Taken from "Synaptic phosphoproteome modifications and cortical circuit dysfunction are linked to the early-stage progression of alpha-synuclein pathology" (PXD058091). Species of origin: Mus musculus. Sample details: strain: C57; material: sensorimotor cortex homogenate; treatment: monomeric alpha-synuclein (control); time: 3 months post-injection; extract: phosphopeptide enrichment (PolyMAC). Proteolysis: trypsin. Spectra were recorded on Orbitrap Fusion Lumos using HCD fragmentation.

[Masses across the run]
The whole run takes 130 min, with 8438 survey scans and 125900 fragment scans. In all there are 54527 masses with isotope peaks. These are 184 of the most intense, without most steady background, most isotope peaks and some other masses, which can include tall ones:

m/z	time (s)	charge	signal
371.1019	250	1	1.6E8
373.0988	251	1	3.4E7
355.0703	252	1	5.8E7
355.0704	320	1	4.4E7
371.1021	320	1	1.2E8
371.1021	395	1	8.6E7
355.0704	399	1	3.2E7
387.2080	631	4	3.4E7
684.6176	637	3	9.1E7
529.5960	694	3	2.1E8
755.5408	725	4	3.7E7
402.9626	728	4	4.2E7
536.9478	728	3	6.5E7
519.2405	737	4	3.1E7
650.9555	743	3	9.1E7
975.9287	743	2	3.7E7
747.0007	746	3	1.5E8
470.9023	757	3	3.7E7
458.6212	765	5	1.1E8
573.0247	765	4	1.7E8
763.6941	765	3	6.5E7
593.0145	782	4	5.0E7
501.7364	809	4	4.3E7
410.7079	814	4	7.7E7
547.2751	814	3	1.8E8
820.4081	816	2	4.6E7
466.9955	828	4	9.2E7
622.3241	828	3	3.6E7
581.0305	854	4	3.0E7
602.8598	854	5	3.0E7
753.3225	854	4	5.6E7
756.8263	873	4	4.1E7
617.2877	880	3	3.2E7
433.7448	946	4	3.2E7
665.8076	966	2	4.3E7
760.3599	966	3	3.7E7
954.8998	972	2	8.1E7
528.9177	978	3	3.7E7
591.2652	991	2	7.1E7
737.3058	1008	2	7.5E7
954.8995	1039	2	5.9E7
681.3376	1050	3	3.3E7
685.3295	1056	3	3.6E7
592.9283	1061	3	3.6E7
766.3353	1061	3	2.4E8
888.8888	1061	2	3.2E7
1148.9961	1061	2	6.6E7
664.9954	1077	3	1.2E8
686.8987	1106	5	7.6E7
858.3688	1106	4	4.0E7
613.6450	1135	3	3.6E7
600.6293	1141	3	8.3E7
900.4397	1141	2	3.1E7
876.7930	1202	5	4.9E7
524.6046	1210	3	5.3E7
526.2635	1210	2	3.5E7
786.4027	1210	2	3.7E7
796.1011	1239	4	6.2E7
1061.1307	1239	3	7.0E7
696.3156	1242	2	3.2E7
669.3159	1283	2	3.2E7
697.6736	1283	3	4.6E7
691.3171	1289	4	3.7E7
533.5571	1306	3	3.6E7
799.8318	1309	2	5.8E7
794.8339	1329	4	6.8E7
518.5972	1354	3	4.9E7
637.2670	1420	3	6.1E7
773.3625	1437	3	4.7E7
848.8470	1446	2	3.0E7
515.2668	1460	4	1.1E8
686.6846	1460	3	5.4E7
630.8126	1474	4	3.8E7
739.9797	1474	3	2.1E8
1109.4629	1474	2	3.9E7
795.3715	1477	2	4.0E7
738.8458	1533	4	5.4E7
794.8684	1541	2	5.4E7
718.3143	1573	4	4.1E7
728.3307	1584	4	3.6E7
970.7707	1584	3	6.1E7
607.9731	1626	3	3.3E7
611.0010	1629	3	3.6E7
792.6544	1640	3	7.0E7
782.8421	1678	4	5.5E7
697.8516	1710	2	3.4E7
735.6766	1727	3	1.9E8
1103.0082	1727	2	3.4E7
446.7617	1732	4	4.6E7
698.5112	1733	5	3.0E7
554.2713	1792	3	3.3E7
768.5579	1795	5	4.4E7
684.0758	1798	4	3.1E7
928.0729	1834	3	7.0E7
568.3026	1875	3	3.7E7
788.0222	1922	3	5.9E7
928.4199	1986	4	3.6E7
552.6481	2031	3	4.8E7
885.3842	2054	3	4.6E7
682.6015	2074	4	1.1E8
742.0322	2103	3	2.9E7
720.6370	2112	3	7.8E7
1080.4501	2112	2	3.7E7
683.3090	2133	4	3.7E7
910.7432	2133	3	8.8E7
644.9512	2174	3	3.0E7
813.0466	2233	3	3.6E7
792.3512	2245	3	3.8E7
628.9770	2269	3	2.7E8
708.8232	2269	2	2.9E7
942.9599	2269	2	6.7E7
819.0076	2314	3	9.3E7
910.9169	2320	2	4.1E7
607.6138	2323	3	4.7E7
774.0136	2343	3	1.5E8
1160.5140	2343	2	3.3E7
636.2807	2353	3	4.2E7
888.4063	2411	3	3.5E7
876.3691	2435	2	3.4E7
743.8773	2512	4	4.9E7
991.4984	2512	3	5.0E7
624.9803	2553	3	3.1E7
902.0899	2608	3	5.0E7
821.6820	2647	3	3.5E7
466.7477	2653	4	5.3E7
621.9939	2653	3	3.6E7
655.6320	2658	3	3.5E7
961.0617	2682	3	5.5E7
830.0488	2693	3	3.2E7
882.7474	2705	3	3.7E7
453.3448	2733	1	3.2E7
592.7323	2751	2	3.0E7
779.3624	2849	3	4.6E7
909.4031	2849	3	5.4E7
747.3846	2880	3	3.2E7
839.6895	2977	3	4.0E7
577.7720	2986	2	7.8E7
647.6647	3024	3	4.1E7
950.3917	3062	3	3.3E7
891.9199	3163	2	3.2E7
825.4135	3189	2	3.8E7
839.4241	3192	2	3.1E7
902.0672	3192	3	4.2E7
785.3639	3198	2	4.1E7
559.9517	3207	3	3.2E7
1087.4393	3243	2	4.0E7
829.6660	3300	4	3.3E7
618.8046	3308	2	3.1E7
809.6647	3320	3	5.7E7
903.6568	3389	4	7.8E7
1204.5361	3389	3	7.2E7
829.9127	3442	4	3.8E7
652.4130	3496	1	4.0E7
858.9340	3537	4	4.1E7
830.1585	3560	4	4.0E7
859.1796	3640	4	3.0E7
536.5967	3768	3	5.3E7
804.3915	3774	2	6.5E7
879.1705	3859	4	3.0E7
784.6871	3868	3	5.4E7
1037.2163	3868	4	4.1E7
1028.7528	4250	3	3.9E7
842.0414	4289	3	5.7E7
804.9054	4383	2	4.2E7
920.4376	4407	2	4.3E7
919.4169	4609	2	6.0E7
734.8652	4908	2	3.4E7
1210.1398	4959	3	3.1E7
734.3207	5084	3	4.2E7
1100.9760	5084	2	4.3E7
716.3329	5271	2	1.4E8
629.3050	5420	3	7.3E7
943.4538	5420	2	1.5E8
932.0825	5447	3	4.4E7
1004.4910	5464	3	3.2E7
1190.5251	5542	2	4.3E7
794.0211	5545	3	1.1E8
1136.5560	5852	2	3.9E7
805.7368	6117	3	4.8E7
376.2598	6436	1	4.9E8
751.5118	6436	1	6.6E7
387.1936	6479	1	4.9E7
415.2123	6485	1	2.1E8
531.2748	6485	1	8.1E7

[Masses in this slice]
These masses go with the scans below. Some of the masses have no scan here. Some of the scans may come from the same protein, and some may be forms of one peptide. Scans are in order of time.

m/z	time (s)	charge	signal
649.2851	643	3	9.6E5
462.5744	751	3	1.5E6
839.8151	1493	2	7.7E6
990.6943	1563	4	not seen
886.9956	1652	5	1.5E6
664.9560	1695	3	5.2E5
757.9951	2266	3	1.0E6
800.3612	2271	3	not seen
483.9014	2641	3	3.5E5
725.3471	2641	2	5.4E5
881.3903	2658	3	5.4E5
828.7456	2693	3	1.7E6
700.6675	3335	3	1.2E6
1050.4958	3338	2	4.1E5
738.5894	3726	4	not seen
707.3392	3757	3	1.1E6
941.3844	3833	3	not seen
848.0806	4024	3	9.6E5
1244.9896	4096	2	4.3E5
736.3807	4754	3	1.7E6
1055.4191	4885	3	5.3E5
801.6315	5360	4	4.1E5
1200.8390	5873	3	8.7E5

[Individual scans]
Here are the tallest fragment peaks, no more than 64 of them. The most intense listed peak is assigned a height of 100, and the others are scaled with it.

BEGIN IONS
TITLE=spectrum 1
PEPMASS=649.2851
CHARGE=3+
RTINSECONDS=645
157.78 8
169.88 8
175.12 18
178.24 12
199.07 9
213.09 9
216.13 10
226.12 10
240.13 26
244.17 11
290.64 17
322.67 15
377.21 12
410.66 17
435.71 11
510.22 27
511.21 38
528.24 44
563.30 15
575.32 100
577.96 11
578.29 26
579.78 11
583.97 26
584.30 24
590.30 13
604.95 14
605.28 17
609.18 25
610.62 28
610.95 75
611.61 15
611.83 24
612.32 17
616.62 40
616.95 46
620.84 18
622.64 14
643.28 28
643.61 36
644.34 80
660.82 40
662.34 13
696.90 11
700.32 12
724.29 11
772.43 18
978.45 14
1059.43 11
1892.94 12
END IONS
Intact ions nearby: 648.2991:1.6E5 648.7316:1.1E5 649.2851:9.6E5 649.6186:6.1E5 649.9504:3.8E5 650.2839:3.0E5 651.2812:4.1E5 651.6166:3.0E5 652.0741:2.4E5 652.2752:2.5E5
Explained peaks:
m/z 175.12: y1
m/z 377.21: y3
m/z 575.32: y5
m/z 435.71: y7++
m/z 660.82: y11++
m/z 410.66: b6++
m/z 644.34: y6-H3PO4
m/z 322.67: y6-H3PO4++
m/z 772.43: y7-H3PO4
m/z 563.30: y10-H3PO4++
m/z 611.83: y11-H3PO4++
m/z 528.24: b4-H3PO4
m/z 609.18: b4-NH3
m/z 978.45: b8-H3PO4
m/z 616.62: p-H3PO4+++
m/z 643.28: p-H2O+++
m/z 643.61: p-NH3+++
m/z 226.12: internal PQ
Likeliest peptide: QC[Carbamidomethyl]RT[Phospho]PPQQKS[Phospho]PTTTR [99%]

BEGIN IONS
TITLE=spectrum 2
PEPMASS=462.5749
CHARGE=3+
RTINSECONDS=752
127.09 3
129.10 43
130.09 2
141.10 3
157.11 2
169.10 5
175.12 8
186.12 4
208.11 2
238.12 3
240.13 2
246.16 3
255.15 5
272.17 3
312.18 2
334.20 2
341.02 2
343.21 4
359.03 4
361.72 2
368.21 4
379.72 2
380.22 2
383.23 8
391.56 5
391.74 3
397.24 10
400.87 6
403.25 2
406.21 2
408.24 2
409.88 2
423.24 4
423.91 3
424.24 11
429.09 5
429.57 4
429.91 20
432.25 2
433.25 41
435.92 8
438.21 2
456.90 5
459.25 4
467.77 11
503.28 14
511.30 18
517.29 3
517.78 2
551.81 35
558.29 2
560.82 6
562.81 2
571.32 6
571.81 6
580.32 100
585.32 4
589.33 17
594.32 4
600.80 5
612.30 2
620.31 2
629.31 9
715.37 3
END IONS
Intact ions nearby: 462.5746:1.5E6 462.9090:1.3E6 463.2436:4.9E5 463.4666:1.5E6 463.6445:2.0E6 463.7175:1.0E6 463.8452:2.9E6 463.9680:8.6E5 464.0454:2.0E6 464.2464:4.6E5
Explained peaks:
m/z 175.12: y1
m/z 272.17: y2
m/z 343.21: y3
m/z 511.30: y5
m/z 334.20: y6++
m/z 433.25: y8++
m/z 600.80: y11++
m/z 400.87: y11+++
m/z 629.31: y12++
m/z 186.12: b2
m/z 438.21: b8++
m/z 157.11: y1-H2O
m/z 255.15: y2-NH3
m/z 467.77: y9-H3PO4++
m/z 503.28: y10-H3PO4++
m/z 551.81: y11-H3PO4++
m/z 580.32: y12-H3PO4++
m/z 620.31: y12-H2O++
m/z 169.10: b2-NH3
m/z 423.24: b5-H3PO4
m/z 429.91: p-H3PO4+++
m/z 456.90: p-NH3+++
m/z 240.13: internal PAA
Likeliest peptide: KGPAS[Phospho]PTRPAAPR [99%]

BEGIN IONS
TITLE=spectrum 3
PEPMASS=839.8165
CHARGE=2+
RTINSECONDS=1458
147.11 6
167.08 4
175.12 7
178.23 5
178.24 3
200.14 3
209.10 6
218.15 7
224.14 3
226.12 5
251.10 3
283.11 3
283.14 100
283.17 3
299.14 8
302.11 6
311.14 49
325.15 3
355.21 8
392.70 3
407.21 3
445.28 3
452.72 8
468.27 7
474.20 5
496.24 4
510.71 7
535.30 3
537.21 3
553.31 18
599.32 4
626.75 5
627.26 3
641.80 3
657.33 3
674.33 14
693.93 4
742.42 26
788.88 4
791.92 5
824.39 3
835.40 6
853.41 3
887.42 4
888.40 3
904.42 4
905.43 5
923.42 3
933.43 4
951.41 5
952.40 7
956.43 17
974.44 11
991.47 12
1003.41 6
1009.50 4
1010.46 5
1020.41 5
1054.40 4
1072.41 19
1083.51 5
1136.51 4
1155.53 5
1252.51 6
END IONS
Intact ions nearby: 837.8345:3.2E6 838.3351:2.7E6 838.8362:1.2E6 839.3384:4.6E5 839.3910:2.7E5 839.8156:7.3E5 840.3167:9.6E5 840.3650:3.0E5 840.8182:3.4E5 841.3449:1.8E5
Explained peaks:
m/z 147.11: y1
m/z 218.15: y2
m/z 355.21: y3
m/z 553.31: y5
m/z 951.41: y9
m/z 311.14: b2
m/z 474.20: b3
m/z 200.14: y2-H2O
m/z 535.30: y5-H2O
m/z 853.41: y9-H3PO4
m/z 1020.41: y10-H3PO4
m/z 510.71: y10-H3PO4++
m/z 283.14: a2
m/z 209.10: internal HA
m/z 251.10: internal YS
m/z 407.21: internal PTHA
Likeliest peptide: FYYSS[Phospho]GSSS[Phospho]PTHAK [65%]; or FYYSS[Phospho]GS[Phospho]SSPTHAK [10%]; or FYYSSGS[Phospho]SS[Phospho]PTHAK [10%]; or FYYSS[Phospho]GSS[Phospho]SPTHAK [5%]

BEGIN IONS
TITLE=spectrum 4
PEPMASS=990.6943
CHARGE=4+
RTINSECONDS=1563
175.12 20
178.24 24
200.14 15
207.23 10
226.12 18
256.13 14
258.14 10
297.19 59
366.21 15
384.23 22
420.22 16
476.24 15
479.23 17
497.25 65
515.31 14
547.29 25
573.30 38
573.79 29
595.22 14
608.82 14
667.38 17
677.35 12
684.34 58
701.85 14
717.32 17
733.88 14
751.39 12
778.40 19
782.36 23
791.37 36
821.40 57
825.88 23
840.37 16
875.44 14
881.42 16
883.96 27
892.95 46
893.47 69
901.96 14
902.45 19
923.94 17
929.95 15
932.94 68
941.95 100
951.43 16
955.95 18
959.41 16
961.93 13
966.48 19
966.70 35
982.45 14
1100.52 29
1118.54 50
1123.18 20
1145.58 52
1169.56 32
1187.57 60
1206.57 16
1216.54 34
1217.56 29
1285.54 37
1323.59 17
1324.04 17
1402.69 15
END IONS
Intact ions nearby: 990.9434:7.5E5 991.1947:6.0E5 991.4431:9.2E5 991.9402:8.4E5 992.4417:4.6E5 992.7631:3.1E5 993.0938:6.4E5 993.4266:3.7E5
Explained peaks:
m/z 175.12: y1
m/z 476.24: y4
m/z 547.29: y5
m/z 684.34: y6
m/z 821.40: y7
m/z 1145.58: y10
m/z 573.30: y10++
m/z 608.82: y11++
m/z 1402.69: y13
m/z 701.85: y13++
m/z 595.22: b4
m/z 717.32: b11++
m/z 902.45: y8-H2O
m/z 497.25: b4-H3PO4
m/z 959.41: b7-H2O
m/z 1206.57: b10-H3PO4
m/z 1323.59: b24-H3PO4++
Likeliest peptide: ERQT[Phospho]PERPTEEPGPQEEEGETAGEAPQVHHAATER [90%]

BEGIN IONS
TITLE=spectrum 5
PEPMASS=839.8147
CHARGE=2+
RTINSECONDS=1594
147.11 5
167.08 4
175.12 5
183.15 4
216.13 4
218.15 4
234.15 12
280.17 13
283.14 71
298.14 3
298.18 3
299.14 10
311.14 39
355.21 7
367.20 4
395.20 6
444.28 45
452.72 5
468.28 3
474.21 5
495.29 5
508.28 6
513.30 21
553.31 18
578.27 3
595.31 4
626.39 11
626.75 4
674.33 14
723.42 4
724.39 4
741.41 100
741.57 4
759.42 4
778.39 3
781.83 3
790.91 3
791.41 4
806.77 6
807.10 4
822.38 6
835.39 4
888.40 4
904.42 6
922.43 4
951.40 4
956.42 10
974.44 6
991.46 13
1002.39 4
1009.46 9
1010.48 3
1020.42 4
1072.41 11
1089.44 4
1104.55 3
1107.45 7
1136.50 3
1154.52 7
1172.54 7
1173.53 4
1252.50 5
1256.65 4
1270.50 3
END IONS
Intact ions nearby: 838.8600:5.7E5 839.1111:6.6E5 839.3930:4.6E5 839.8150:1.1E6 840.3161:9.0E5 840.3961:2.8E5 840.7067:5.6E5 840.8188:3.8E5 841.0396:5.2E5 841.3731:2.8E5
Explained peaks:
m/z 147.11: y1
m/z 218.15: y2
m/z 355.21: y3
m/z 553.31: y5
m/z 951.40: y9
m/z 311.14: b2
m/z 474.21: b3
m/z 1020.42: y10-H3PO4
m/z 1107.45: y11-H3PO4
m/z 1270.50: y12-H3PO4
m/z 283.14: a2
Likeliest peptide: FYYSS[Phospho]GSSS[Phospho]PTHAK [35%]; or FYYS[Phospho]SGSSS[Phospho]PTHAK [20%]; or FYYSSGSS[Phospho]S[Phospho]PTHAK [10%]; or FYYSS[Phospho]GSS[Phospho]SPTHAK [10%]

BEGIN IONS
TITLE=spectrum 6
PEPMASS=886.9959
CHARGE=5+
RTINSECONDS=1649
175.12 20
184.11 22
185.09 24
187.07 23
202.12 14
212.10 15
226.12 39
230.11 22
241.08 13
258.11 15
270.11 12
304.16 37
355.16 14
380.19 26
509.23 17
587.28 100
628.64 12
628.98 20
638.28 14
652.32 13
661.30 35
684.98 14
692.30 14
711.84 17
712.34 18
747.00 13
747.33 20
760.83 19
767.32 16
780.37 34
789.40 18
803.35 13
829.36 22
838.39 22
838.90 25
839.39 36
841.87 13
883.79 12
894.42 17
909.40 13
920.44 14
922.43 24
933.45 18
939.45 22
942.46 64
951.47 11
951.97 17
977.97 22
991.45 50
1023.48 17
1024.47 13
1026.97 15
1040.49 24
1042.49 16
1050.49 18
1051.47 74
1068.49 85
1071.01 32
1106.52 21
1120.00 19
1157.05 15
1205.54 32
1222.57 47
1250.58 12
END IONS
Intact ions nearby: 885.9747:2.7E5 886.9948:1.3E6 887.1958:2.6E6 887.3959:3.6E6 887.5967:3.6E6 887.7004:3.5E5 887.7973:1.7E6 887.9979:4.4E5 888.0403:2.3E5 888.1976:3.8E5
Explained peaks:
m/z 175.12: y1
m/z 304.16: y2
m/z 587.28: y5
m/z 692.30: y12++
m/z 760.83: y13++
m/z 829.36: y14++
m/z 991.45: y17++
m/z 661.30: y17+++
m/z 1026.97: y18++
m/z 684.98: y18+++
m/z 1120.00: y20++
m/z 747.00: y20+++
m/z 909.40: y25+++
m/z 230.11: b2
m/z 939.45: b8
m/z 1068.49: b9
m/z 1222.57: b11
m/z 1042.49: y9-H3PO4
m/z 711.84: y13-H3PO4++
m/z 942.46: y17-H3PO4++
m/z 977.97: y18-H3PO4++
m/z 1071.01: y20-H3PO4++
m/z 1106.52: y21-H3PO4++
m/z 1157.05: y22-H3PO4++
m/z 212.10: b2-H2O
m/z 922.43: b8-NH3
m/z 1050.49: b9-H2O
m/z 1051.47: b9-NH3
m/z 1205.54: b11-NH3
m/z 202.12: a2
m/z 1040.49: a9
m/z 187.07: internal EG
m/z 226.12: internal PQ
m/z 258.11: internal QE
m/z 355.16: internal PQE
m/z 380.19: internal PGPQ
m/z 509.23: internal PGPQE
m/z 638.28: internal PGPQEE
m/z 712.34: y13-H3PO4++ M+1
m/z 747.33: y20+++ M+1
Likeliest peptide: QTPERPTEEPGPQEEEGETAGEAPQVHHAATERTS[Phospho]PGEER [70%]; or QTPERPTEEPGPQEEEGETAGEAPQVHHAATERT[Phospho]SPGEER [10%]; or QTPERPTEEPGPQEEEGETAGEAPQVHHAAT[Phospho]ERTSPGEER [10%]

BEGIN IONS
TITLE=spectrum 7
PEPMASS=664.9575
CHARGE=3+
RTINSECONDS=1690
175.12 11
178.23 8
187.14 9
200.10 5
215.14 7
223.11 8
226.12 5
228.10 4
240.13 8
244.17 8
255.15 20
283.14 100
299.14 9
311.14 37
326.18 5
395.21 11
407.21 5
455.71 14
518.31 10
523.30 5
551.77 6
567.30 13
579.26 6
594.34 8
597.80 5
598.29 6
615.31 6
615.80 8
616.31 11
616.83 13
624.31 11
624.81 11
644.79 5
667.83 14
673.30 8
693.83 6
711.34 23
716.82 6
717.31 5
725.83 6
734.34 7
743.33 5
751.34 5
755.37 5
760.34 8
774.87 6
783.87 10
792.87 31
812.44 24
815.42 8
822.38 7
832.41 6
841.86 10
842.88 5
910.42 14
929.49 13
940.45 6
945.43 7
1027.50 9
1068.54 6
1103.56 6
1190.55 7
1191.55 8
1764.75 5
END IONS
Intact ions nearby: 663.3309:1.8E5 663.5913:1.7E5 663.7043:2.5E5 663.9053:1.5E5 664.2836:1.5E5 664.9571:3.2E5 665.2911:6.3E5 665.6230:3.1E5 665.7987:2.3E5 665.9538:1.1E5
Explained peaks:
m/z 255.15: y2
m/z 326.18: y3
m/z 644.79: y12++
m/z 673.30: y13++
m/z 716.82: y14++
m/z 760.34: y15++
m/z 841.86: y16++
m/z 311.14: b2
m/z 395.21: y4-H3PO4
m/z 523.30: y5-H3PO4
m/z 594.34: y6-H3PO4
m/z 929.49: y9-H3PO4
m/z 1103.56: y11-H3PO4
m/z 624.31: y13-H3PO4++
m/z 667.83: y14-H3PO4++
m/z 711.34: y15-H3PO4++
m/z 792.87: y16-H3PO4++
m/z 283.14: a2
m/z 624.81: y13-H3PO4++ M+1
Likeliest peptide: FYYSSGSSSPTHAKS[Phospho]AHV [95%]

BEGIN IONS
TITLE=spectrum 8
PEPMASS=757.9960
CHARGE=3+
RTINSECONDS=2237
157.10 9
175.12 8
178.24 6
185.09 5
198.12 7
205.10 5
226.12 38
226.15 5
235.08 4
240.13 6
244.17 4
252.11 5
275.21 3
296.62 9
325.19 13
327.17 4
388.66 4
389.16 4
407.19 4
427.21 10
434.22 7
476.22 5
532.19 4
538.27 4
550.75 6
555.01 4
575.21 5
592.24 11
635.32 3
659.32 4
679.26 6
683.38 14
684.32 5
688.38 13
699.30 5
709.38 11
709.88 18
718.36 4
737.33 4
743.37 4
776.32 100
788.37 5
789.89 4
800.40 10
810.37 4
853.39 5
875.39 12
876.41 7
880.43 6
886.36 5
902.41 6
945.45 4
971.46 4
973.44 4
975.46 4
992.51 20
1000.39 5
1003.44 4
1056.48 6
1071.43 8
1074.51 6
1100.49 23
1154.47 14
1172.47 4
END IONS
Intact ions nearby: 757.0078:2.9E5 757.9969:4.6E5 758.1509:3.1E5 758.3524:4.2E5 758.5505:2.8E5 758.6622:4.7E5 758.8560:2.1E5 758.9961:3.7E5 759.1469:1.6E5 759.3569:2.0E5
Explained peaks:
m/z 175.12: y1
m/z 592.24: y4
m/z 296.62: y4++
m/z 679.26: y5
m/z 776.32: y6
m/z 388.66: y6++
m/z 875.39: y7
m/z 1003.44: y8
m/z 1100.49: y9
m/z 550.75: y9++
m/z 252.11: b2
m/z 532.19: b4
m/z 886.36: b7
m/z 1000.39: b9
m/z 1071.43: b10
m/z 1172.47: b11
m/z 699.30: b13++
m/z 575.21: y4-NH3
m/z 235.08: b2-NH3
m/z 434.22: b4-H3PO4
m/z 659.32: b6-H3PO4
m/z 788.37: b7-H3PO4
m/z 902.41: b9-H3PO4
m/z 973.44: b10-H3PO4
m/z 1074.51: b11-H3PO4
m/z 1154.47: b11-H2O
m/z 157.10: internal PS-CO
m/z 185.09: internal PS
m/z 198.12: internal PQ-CO
m/z 226.12: internal PQ
m/z 325.19: internal PQV
m/z 327.17: internal TPQ
Likeliest peptide: NHLS[Phospho]PQEGGATPQVPSPC[Carbamidomethyl]C[Carbamidomethyl]R [99%]

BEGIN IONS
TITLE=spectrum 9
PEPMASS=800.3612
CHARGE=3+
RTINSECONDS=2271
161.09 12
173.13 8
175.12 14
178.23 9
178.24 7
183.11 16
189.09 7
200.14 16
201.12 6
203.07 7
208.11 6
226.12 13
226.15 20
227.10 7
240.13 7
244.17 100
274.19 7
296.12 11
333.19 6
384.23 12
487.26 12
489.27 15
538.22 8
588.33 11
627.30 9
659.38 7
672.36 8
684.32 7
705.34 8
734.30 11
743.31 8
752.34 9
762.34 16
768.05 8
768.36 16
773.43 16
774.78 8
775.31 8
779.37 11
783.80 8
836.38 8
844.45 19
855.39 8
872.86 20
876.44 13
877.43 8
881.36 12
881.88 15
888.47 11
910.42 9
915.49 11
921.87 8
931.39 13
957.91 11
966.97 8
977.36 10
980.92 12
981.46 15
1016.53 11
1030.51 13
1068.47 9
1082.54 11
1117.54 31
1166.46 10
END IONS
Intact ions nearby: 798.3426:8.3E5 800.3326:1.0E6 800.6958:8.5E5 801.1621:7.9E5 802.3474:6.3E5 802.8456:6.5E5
Explained peaks:
m/z 244.17: y2
m/z 489.27: y5
m/z 588.33: y6
m/z 659.38: y7
m/z 773.43: y8
m/z 844.45: y9
m/z 915.49: y10
m/z 1030.51: y11
m/z 1117.54: y12
m/z 189.09: b2
m/z 226.15: y2-H2O
m/z 384.23: y4-H2O
m/z 161.09: a2
Likeliest peptide: STSDKPSS[Phospho]PESVSDAANAVSGTPK [45%]; or STSDKPSSPES[Phospho]VSDAANAVSGTPK [15%]; or STSDKPS[Phospho]SPESVSDAANAVSGTPK [15%]; or STS[Phospho]DKPSSPESVSDAANAVSGTPK [5%]

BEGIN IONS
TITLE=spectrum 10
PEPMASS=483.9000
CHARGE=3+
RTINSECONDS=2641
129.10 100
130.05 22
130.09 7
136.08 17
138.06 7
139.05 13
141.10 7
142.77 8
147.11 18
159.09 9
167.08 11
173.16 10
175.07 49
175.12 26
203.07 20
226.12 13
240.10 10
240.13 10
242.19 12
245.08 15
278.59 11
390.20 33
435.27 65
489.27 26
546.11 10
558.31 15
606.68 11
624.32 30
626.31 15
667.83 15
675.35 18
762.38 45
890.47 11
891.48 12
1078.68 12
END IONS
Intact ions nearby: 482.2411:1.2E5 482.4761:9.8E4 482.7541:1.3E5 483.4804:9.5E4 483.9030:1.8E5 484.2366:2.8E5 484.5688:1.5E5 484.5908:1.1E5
Explained peaks:
m/z 147.11: y1
m/z 390.20: y3
m/z 489.27: y4
m/z 675.35: y5
m/z 762.38: y6
m/z 890.47: y7
m/z 624.32: y10++
m/z 667.83: y11++
m/z 203.07: b2
m/z 129.10: y1-H2O
m/z 130.09: y1-NH3
m/z 175.07: a2
m/z 159.09: immonium W
m/z 891.48: y7 M+1
Likeliest peptide: DSDELKSWVNEK [99%]

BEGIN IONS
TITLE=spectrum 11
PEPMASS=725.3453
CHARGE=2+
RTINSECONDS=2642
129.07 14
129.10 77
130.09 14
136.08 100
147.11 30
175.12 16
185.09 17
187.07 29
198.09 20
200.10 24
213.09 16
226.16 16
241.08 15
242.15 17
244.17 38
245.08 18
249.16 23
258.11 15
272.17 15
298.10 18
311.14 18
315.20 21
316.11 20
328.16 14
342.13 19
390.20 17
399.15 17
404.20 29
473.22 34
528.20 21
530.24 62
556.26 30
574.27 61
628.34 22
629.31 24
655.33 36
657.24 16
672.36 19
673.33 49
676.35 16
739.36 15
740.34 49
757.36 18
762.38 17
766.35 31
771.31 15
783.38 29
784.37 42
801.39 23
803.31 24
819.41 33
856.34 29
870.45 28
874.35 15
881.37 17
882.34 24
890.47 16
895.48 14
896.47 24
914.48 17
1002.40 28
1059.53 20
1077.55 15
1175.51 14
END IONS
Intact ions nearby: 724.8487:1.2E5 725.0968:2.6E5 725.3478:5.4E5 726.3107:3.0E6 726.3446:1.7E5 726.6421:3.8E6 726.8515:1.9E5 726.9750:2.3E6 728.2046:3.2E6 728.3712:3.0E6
Same neutral mass as scan 10, in a different charge state and at about the same time. The peaks in common include that scan's y1, y3, y6 and y7.
Explained peaks:
m/z 147.11: y1
m/z 390.20: y3
m/z 762.38: y6
m/z 890.47: y7
m/z 129.10: y1-H2O
m/z 130.09: y1-NH3
Likeliest peptide: DSDELKSWVNEK [90%]

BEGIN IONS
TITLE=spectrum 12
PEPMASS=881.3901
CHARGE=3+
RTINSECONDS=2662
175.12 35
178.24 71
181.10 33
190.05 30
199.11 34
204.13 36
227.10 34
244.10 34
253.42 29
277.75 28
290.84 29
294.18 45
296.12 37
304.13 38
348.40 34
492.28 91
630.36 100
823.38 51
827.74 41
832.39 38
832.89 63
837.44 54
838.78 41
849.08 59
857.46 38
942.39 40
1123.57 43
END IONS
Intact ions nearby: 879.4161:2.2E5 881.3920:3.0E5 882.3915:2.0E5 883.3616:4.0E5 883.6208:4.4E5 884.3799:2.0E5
Explained peaks: no assignments
Likeliest peptide: no peptide assigned

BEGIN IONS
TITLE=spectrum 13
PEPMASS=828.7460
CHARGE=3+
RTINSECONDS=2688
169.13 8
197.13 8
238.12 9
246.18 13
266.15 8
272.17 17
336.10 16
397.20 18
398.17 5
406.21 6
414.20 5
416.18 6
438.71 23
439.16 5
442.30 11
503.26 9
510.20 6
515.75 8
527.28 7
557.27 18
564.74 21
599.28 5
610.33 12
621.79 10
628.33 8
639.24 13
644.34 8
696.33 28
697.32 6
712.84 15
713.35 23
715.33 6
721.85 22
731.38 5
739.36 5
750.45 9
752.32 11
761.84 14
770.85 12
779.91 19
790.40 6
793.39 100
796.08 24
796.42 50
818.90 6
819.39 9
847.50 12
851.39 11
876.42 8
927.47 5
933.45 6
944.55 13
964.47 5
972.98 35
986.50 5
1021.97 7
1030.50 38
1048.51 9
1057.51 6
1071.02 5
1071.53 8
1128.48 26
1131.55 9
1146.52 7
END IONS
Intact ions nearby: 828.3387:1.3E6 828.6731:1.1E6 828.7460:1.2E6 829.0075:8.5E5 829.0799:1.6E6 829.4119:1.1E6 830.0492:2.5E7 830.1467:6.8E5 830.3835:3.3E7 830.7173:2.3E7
Explained peaks:
m/z 246.18: y2
m/z 442.30: y4
m/z 750.45: y7
m/z 847.50: y8
m/z 944.55: y9
m/z 644.34: b6
m/z 770.85: b13++
m/z 1021.97: b18++
m/z 713.35: b7-H3PO4
m/z 557.27: b10-H3PO4++
m/z 621.79: b11-H3PO4++
m/z 721.85: b13-H3PO4++
m/z 761.84: b13-H2O++
m/z 818.90: b15-H3PO4++
m/z 972.98: b18-H3PO4++
m/z 1071.02: b20-H3PO4++
m/z 796.08: p-H3PO4+++
m/z 406.21: internal PPPN
m/z 503.26: internal PPPPN
m/z 796.42: p-H3PO4+++ M+1
m/z 1071.53: b20-H3PO4++ M+1
Likeliest peptide: TGIRTDS[Phospho]REDEISPPPPNPVVK [50%]; or TGIRTDSREDEIS[Phospho]PPPPNPVVK [30%]; or T[Phospho]GIRTDSREDEISPPPPNPVVK [5%]

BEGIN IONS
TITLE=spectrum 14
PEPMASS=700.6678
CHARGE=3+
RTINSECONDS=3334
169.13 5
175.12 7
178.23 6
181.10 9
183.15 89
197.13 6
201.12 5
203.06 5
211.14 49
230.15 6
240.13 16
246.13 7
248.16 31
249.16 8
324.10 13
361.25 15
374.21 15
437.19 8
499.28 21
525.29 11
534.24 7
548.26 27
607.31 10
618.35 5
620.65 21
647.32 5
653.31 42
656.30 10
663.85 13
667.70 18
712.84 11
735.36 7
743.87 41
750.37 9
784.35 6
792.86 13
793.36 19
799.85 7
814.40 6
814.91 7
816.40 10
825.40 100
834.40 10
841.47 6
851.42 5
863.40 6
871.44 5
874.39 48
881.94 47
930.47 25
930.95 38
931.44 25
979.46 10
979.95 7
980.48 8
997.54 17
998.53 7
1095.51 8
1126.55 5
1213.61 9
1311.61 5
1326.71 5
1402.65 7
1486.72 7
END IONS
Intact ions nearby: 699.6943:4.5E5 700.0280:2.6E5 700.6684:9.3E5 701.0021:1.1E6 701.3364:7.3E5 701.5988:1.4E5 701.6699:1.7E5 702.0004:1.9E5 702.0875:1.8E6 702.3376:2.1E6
Explained peaks:
m/z 248.16: y2
m/z 361.25: y3
m/z 618.35: y5
m/z 1095.51: y9
m/z 548.26: y9++
m/z 1311.61: y11
m/z 656.30: y11++
m/z 712.84: y12++
m/z 792.86: y13++
m/z 874.39: y14++
m/z 979.46: y16++
m/z 653.31: y16+++
m/z 240.13: b3
m/z 230.15: y2-H2O
m/z 997.54: y9-H3PO4
m/z 499.28: y9-H3PO4++
m/z 1213.61: y11-H3PO4
m/z 607.31: y11-H3PO4++
m/z 1326.71: y12-H3PO4
m/z 663.85: y12-H3PO4++
m/z 743.87: y13-H3PO4++
m/z 784.35: y13-NH3++
m/z 825.40: y14-H3PO4++
m/z 881.94: y15-H3PO4++
m/z 930.47: y16-H3PO4++
m/z 183.15: internal PL-CO
m/z 201.12: internal LS
m/z 211.14: internal PL
m/z 324.10: internal YC[Carbamidomethyl]
m/z 374.21: internal PLY
m/z 437.19: internal LYC[Carbamidomethyl]
m/z 534.24: internal PLYC[Carbamidomethyl]
m/z 793.36: y13++ M+1
Likeliest peptide: AAPLYC[Carbamidomethyl]LSEPRGS[Phospho]QELTK [99%]

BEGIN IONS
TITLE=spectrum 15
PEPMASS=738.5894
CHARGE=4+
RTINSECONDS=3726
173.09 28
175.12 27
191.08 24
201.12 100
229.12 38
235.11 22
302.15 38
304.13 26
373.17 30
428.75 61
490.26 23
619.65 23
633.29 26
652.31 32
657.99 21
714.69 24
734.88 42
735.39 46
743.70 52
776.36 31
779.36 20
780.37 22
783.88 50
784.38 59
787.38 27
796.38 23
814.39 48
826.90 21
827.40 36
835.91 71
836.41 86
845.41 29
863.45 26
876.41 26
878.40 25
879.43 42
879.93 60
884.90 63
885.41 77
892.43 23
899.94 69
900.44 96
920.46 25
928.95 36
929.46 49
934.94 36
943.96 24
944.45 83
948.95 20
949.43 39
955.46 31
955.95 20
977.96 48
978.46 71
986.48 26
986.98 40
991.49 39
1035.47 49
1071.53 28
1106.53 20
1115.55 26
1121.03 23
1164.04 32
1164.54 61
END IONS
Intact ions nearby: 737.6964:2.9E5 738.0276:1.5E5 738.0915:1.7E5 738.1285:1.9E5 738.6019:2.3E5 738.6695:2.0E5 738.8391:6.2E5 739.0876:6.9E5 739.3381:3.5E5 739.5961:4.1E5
Explained peaks:
m/z 175.12: y1
m/z 490.26: y4
m/z 428.75: y7++
m/z 783.88: y14++
m/z 884.90: y16++
m/z 977.96: y18++
m/z 652.31: y18+++
m/z 1035.47: y19++
m/z 1164.04: y22++
m/z 776.36: y22+++
m/z 173.09: b2
m/z 734.88: y14-H3PO4++
m/z 835.91: y16-H3PO4++
m/z 986.48: y19-H3PO4++
m/z 1071.53: y21-H3PO4++
m/z 302.15: b3-H2O
m/z 373.17: internal SGLD
m/z 735.39: y14-H3PO4++ M+1
m/z 784.38: y14++ M+1
m/z 836.41: y16-H3PO4++ M+1
m/z 885.41: y16++ M+1
m/z 978.46: y18++ M+1
m/z 986.98: y19-H3PO4++ M+1
m/z 1164.54: y22++ M+1
Likeliest peptide: ATFSSMSGLDSVSDSGEGRGS[Phospho]PLREVSR [50%]; or ATFSSMSGLDSVSDS[Phospho]GEGRGSPLREVSR [35%]

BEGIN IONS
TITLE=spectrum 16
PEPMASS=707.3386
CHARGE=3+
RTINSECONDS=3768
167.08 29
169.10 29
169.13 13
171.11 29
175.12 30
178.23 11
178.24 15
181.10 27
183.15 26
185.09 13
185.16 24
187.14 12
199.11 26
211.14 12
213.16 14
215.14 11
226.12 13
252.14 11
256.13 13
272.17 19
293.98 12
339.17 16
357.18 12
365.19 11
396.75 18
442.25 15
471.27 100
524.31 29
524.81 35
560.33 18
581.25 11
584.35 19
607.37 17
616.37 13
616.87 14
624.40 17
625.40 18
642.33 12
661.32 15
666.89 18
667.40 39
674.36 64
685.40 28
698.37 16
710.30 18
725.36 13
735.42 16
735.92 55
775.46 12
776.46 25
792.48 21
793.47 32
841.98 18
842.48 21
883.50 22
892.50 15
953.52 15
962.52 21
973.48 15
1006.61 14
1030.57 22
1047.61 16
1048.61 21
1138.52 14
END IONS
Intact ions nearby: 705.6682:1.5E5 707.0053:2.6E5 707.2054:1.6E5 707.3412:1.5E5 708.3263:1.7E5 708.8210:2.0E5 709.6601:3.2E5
Explained peaks:
m/z 175.12: y1
m/z 471.27: y4
m/z 584.35: y5
m/z 685.40: y6
m/z 883.50: y8
m/z 442.25: y8++
m/z 213.16: b2
m/z 1138.52: b11-H3PO4
m/z 185.16: a2
Likeliest peptide: VLDT[Phospho]PLSEGDEPTTLPAQR as its M+1 isotope [65%]; or VLDTPLS[Phospho]EGDEPTTLPAQR as its M+1 isotope [25%]

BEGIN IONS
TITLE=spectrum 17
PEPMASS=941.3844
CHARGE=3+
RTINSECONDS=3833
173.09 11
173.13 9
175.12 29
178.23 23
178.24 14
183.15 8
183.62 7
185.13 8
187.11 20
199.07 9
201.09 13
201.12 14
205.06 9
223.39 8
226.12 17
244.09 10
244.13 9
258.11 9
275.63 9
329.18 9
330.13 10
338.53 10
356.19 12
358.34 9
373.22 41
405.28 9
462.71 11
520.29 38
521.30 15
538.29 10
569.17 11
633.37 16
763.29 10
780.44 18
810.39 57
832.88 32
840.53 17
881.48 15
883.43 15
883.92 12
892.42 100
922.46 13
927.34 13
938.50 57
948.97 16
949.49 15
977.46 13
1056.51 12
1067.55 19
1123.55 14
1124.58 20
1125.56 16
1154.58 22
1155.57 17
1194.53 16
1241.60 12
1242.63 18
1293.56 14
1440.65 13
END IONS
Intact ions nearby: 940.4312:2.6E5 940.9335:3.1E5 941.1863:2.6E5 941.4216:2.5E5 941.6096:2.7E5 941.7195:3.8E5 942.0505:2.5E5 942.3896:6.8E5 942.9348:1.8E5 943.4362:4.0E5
Explained peaks:
m/z 175.12: y1
m/z 373.22: y3
m/z 520.29: y4
m/z 633.37: y5
m/z 780.44: y6
m/z 881.48: y7
m/z 938.50: y8
m/z 1067.55: y9
m/z 1154.58: y10
m/z 1241.60: y11
m/z 356.19: y3-NH3
m/z 892.42: y17-H3PO4++
Likeliest peptide: QGS[Phospho]RESTDGSTNS[Phospho]NSSEGTFIFPTR [10%]; or QGSRES[Phospho]TDGSTNS[Phospho]NSSEGTFIFPTR [10%]; or QGS[Phospho]RESTDGS[Phospho]TNSNSSEGTFIFPTR [10%]; or QGS[Phospho]RES[Phospho]TDGSTNSNSSEGTFIFPTR [5%]

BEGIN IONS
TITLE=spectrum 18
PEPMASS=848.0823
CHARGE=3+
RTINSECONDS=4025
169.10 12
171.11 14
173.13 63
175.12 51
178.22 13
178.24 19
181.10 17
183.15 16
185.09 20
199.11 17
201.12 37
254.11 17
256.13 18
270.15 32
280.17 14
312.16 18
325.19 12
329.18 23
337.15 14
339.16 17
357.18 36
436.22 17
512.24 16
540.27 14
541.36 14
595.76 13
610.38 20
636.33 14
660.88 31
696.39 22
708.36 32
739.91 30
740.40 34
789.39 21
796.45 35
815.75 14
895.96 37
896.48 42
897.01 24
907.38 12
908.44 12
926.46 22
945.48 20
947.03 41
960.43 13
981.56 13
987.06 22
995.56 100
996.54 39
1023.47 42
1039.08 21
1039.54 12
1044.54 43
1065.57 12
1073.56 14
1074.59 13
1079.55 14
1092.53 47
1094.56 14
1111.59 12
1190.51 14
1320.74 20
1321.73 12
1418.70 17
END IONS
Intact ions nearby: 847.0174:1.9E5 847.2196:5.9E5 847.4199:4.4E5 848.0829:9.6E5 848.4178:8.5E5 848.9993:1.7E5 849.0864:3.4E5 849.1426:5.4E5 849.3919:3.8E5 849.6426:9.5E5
Explained peaks:
m/z 175.12: y1
m/z 541.36: y4
m/z 708.36: y5
m/z 1079.55: y9
m/z 540.27: y9++
m/z 1418.70: y12
m/z 895.96: y16++
m/z 945.48: y17++
m/z 1044.54: y19++
m/z 201.12: b2
m/z 610.38: y5-H3PO4
m/z 981.56: y9-H3PO4
m/z 1320.74: y12-H3PO4
m/z 660.88: y12-H3PO4++
m/z 696.39: y13-H3PO4++
m/z 739.91: y14-H3PO4++
m/z 796.45: y15-H3PO4++
m/z 947.03: y18-H3PO4++
m/z 995.56: y19-H3PO4++
m/z 1039.08: y20-H3PO4++
m/z 270.15: b3-H3PO4
m/z 357.18: b4-H3PO4
m/z 173.13: a2
m/z 169.10: internal AP
m/z 171.11: internal PT-CO
m/z 181.10: internal PT-H2O
m/z 185.09: internal SP
m/z 199.11: internal PT
m/z 256.13: internal SAP
Likeliest peptide: SLS[Phospho]SPTVTLSAPLEGAKDS[Phospho]PIRR [70%]; or SLSS[Phospho]PTVTLSAPLEGAKDS[Phospho]PIRR [20%]; or S[Phospho]LSSPTVTLSAPLEGAKDS[Phospho]PIRR [5%]

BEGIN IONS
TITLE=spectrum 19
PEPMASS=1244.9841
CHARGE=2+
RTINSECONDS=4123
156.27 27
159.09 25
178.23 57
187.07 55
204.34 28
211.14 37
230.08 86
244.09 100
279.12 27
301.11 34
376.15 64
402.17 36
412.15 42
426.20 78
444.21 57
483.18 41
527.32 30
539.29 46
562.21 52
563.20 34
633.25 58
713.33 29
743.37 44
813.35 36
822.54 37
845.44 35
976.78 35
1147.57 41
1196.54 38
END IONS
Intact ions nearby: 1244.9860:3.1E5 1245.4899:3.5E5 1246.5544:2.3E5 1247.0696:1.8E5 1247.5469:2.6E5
Explained peaks:
m/z 376.15: y4
m/z 562.21: y6
m/z 633.25: y7
m/z 230.08: b2
m/z 444.21: b4
m/z 743.37: b6
m/z 244.09: y2-H2O
m/z 301.11: y3-H2O
m/z 426.20: b4-H2O
m/z 539.29: b5-H2O
m/z 187.07: internal GE
m/z 159.09: immonium W
Likeliest peptide: DNLTLWTS[Phospho]DTQGDEAEAGEGGEN [40%]; or DNLTLWTSDT[Phospho]QGDEAEAGEGGEN [35%]; or DNLTLWT[Phospho]SDTQGDEAEAGEGGEN [10%]

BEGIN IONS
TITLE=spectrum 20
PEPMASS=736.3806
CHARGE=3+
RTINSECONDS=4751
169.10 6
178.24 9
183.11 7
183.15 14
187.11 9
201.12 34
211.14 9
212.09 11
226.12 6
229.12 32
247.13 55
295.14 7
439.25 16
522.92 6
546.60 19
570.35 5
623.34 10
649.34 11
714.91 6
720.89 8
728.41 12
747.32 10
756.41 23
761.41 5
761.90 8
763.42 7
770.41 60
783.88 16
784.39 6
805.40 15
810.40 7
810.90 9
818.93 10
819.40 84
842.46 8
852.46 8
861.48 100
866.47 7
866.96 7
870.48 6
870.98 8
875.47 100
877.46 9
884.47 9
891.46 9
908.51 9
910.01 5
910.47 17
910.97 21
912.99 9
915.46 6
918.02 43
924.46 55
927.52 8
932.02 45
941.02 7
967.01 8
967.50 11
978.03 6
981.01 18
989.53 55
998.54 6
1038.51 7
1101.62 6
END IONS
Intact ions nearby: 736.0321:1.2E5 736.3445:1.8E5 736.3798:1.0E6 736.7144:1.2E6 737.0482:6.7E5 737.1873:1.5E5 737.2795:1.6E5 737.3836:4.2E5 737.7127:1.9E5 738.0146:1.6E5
Explained peaks:
m/z 247.13: y2
m/z 570.35: y5
m/z 226.12: b3
m/z 747.32: b7
m/z 783.88: b15++
m/z 819.40: b16++
m/z 924.46: b18++
m/z 981.01: b19++
m/z 1038.51: b20++
m/z 229.12: y2-H2O
m/z 978.03: y19-H3PO4++
m/z 295.14: b4-H3PO4
m/z 649.34: b7-H3PO4
m/z 770.41: b16-H3PO4++
m/z 810.40: b16-H2O++
m/z 818.93: b17-H3PO4++
m/z 875.47: b18-H3PO4++
m/z 915.46: b18-H2O++
m/z 932.02: b19-H3PO4++
m/z 989.53: b20-H3PO4++
m/z 169.10: internal PA
m/z 183.15: internal PL-CO
m/z 211.14: internal PL
m/z 439.25: internal PLLD
m/z 810.90: b16-H2O++ M+1
Likeliest peptide: GPAS[Phospho]PTRPAAPRPTEAPLLDL [95%]

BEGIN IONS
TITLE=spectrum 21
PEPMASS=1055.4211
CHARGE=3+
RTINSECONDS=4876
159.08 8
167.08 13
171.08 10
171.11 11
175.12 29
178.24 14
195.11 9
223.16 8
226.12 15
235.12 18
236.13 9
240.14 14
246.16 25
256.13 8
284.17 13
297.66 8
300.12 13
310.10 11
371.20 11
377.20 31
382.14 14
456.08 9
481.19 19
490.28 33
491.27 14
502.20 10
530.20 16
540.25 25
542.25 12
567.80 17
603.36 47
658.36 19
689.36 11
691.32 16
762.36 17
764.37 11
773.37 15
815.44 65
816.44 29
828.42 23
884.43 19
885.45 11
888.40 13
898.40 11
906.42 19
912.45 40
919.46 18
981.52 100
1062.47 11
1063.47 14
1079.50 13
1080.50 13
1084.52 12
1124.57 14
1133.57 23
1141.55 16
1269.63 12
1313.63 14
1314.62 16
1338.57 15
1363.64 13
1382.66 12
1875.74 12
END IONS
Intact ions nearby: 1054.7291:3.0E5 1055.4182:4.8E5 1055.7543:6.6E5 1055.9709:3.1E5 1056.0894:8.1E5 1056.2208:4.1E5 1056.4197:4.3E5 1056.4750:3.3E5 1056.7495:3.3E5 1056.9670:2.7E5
Explained peaks:
m/z 175.12: y1
m/z 246.16: y2
m/z 377.20: y3
m/z 490.28: y4
m/z 603.36: y5
m/z 815.44: y7
m/z 1079.50: y9
m/z 540.25: y9++
m/z 481.19: b4
m/z 762.36: b7
m/z 906.42: b9
m/z 1338.57: b13
m/z 981.52: y9-H3PO4
m/z 491.27: y9-H3PO4++
m/z 888.40: b9-H2O
m/z 1062.47: b11-H2O
m/z 171.11: internal AV
m/z 235.12: internal PH
m/z 1063.47: b11-H2O M+1
m/z 1080.50: y9 M+1
Likeliest peptide: DMPHPLAGSSSEEAVGGDS[Phospho]T[Phospho]PS[Phospho]PDLLMAR [40%]; or DMPHPLAGSS[Phospho]S[Phospho]EEAVGGDSTPS[Phospho]PDLLMAR [10%]; or DMPHPLAGSS[Phospho]SEEAVGGDST[Phospho]PS[Phospho]PDLLMAR [5%]; or DMPHPLAGSSS[Phospho]EEAVGGDST[Phospho]PS[Phospho]PDLLMAR [5%]

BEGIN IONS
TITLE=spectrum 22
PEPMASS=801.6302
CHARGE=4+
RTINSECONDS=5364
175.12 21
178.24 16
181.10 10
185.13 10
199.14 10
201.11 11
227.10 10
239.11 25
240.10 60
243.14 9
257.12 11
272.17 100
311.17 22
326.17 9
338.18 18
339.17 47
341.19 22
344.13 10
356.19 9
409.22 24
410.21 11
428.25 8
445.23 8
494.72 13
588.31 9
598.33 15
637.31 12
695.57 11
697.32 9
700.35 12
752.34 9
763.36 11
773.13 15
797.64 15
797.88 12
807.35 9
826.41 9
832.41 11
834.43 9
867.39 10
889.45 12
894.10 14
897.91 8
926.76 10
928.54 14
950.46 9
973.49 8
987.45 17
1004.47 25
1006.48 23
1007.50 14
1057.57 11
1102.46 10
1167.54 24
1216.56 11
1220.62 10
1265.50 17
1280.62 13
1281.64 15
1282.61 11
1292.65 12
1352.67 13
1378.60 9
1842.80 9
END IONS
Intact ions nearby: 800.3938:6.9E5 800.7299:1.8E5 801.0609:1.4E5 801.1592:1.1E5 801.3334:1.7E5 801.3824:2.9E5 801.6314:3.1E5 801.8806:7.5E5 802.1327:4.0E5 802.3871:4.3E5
Explained peaks:
m/z 175.12: y1
m/z 272.17: y2
m/z 1102.46: y8
m/z 1265.50: y9
m/z 1378.60: y10
m/z 257.12: b2
m/z 356.19: b3
m/z 341.19: y3-H3PO4
m/z 598.33: y5-H3PO4
m/z 889.45: y7-H3PO4
m/z 445.23: y7-H3PO4++
m/z 1004.47: y8-H3PO4
m/z 1167.54: y9-H3PO4
m/z 1280.62: y10-H3PO4
m/z 1007.50: y16-H2O++
m/z 239.11: b2-H2O
m/z 240.10: b2-NH3
m/z 338.18: b3-H2O
m/z 339.17: b3-NH3
m/z 409.22: b4-H2O
m/z 410.21: b4-NH3
m/z 637.31: b6-H2O
m/z 752.34: b7-H2O
m/z 185.13: internal LA
m/z 243.14: internal EL
m/z 344.13: internal PMD
m/z 428.25: internal GKEL
Likeliest peptide: QQVAPMDDETGKELVLALYDYQEKS[Phospho]PR [90%]

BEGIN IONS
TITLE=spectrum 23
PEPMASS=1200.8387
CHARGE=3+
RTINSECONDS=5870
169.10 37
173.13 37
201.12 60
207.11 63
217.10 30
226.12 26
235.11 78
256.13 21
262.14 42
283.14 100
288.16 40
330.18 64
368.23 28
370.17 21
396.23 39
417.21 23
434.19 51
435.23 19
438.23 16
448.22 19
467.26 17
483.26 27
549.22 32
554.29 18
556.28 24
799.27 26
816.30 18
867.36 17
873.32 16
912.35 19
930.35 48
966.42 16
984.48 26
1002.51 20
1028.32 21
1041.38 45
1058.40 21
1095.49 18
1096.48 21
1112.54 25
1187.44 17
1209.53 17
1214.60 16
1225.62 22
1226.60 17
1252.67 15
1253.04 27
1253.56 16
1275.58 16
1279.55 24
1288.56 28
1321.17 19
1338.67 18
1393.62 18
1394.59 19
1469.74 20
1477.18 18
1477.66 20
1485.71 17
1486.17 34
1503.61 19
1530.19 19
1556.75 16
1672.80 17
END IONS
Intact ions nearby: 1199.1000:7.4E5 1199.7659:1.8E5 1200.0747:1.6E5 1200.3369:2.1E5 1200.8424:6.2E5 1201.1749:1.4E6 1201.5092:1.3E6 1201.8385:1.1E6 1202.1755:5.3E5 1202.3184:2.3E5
Explained peaks:
m/z 262.14: y2
m/z 434.19: y4
m/z 549.22: y5
m/z 235.11: b2
m/z 435.23: b4
m/z 1028.32: y10-H3PO4
m/z 217.10: b2-H2O
m/z 330.18: b3-H2O
m/z 417.21: b4-H2O
m/z 1477.66: b28-H3PO4++
m/z 207.11: a2
m/z 256.13: internal SPA
m/z 283.14: internal PAN
m/z 288.16: internal SIS
m/z 396.23: internal PANI
Likeliest peptide: FSISPANIASFSLTHLTDSDIEQGGS[Phospho]S[Phospho]EDGDKD [55%]

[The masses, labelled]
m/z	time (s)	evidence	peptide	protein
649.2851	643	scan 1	QC[Carbamidomethyl]RT[Phospho]PPQQKS[Phospho]PTTTR	Dennd5b
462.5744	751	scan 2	KGPAS[Phospho]PTRPAAPR	Dnm1
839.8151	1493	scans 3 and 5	FYYSS[Phospho]GSSS[Phospho]PTHAK (site uncertain)	Cldn11
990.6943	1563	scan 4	ERQT[Phospho]PERPTEEPGPQEEEGETAGEAPQVHHAATER	Sptb
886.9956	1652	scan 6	QTPERPTEEPGPQEEEGETAGEAPQVHHAATERTS[Phospho]PGEER (site uncertain)	Sptb
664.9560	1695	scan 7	FYYSSGSSSPTHAKS[Phospho]AHV	Cldn11
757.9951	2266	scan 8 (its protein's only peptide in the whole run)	NHLS[Phospho]PQEGGATPQVPSPC[Carbamidomethyl]C[Carbamidomethyl]R	Senp3 (rests on one peptide)
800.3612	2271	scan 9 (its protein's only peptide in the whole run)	STSDKPSS[Phospho]PESVSDAANAVSGTPK (site uncertain)	Exph5 (rests on one peptide)
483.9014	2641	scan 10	DSDELKSWVNEK	Sptan1
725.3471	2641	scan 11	DSDELKSWVNEK	Sptan1
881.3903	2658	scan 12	unassigned	-
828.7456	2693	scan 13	TGIRTDS[Phospho]REDEISPPPPNPVVK (site uncertain)	Prkar1a
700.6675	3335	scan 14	AAPLYC[Carbamidomethyl]LSEPRGS[Phospho]QELTK	Jcad
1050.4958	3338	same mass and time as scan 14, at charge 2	AAPLYC[Carbamidomethyl]LSEPRGS[Phospho]QELTK	Jcad
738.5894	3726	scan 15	ATFSSMSGLDSVSDSGEGRGS[Phospho]PLREVSR (site uncertain)	Lmo7
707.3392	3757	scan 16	VLDT[Phospho]PLSEGDEPTTLPAQR as its M+1 isotope (site uncertain)	Sptb
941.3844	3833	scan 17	QGS[Phospho]RESTDGSTNS[Phospho]NSSEGTFIFPTR (only a guess)	Rims3, if the peptide is right
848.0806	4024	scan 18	SLS[Phospho]SPTVTLSAPLEGAKDS[Phospho]PIRR (site uncertain)	Nedd4l
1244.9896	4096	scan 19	DNLTLWTS[Phospho]DTQGDEAEAGEGGEN (site uncertain)	Ywhaz
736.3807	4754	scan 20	GPAS[Phospho]PTRPAAPRPTEAPLLDL	Dnm1
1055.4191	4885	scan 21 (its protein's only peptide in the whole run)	DMPHPLAGSSSEEAVGGDS[Phospho]T[Phospho]PS[Phospho]PDLLMAR (only a guess)	Snx30, if the peptide is right (rests on one peptide)
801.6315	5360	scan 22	QQVAPMDDETGKELVLALYDYQEKS[Phospho]PR	Sptan1
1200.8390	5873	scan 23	FSISPANIASFSLTHLTDSDIEQGGS[Phospho]S[Phospho]EDGDKD (uncertain)	Lmtk2, if the peptide is right

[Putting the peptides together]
- Scans 2 and 20: 2 peptides of Isoform 6 of Dynamin-1 (Dnm1, P39053-6). These scans cover residues 843-864 of its 864 residues.
- Scans 3 and 7: 2 peptides of Claudin-11 (Cldn11, Q60771). These scans cover residues 190-207 of its 207 residues. Scan 5 may belong here too.
- Scans 4, 6 and 16: 3 peptides of Spectrin beta chain (Sptb, Q3UGX2). These scans cover residues 2078-2119 and 2156-2174 of its 2329 residues.
- Scans 10, 11 and 22: 2 peptides of Spectrin alpha chain, non-erythrocytic 1 (Sptan1, P16546). These scans cover residues 581-592 and 958-984 of its 2472 residues.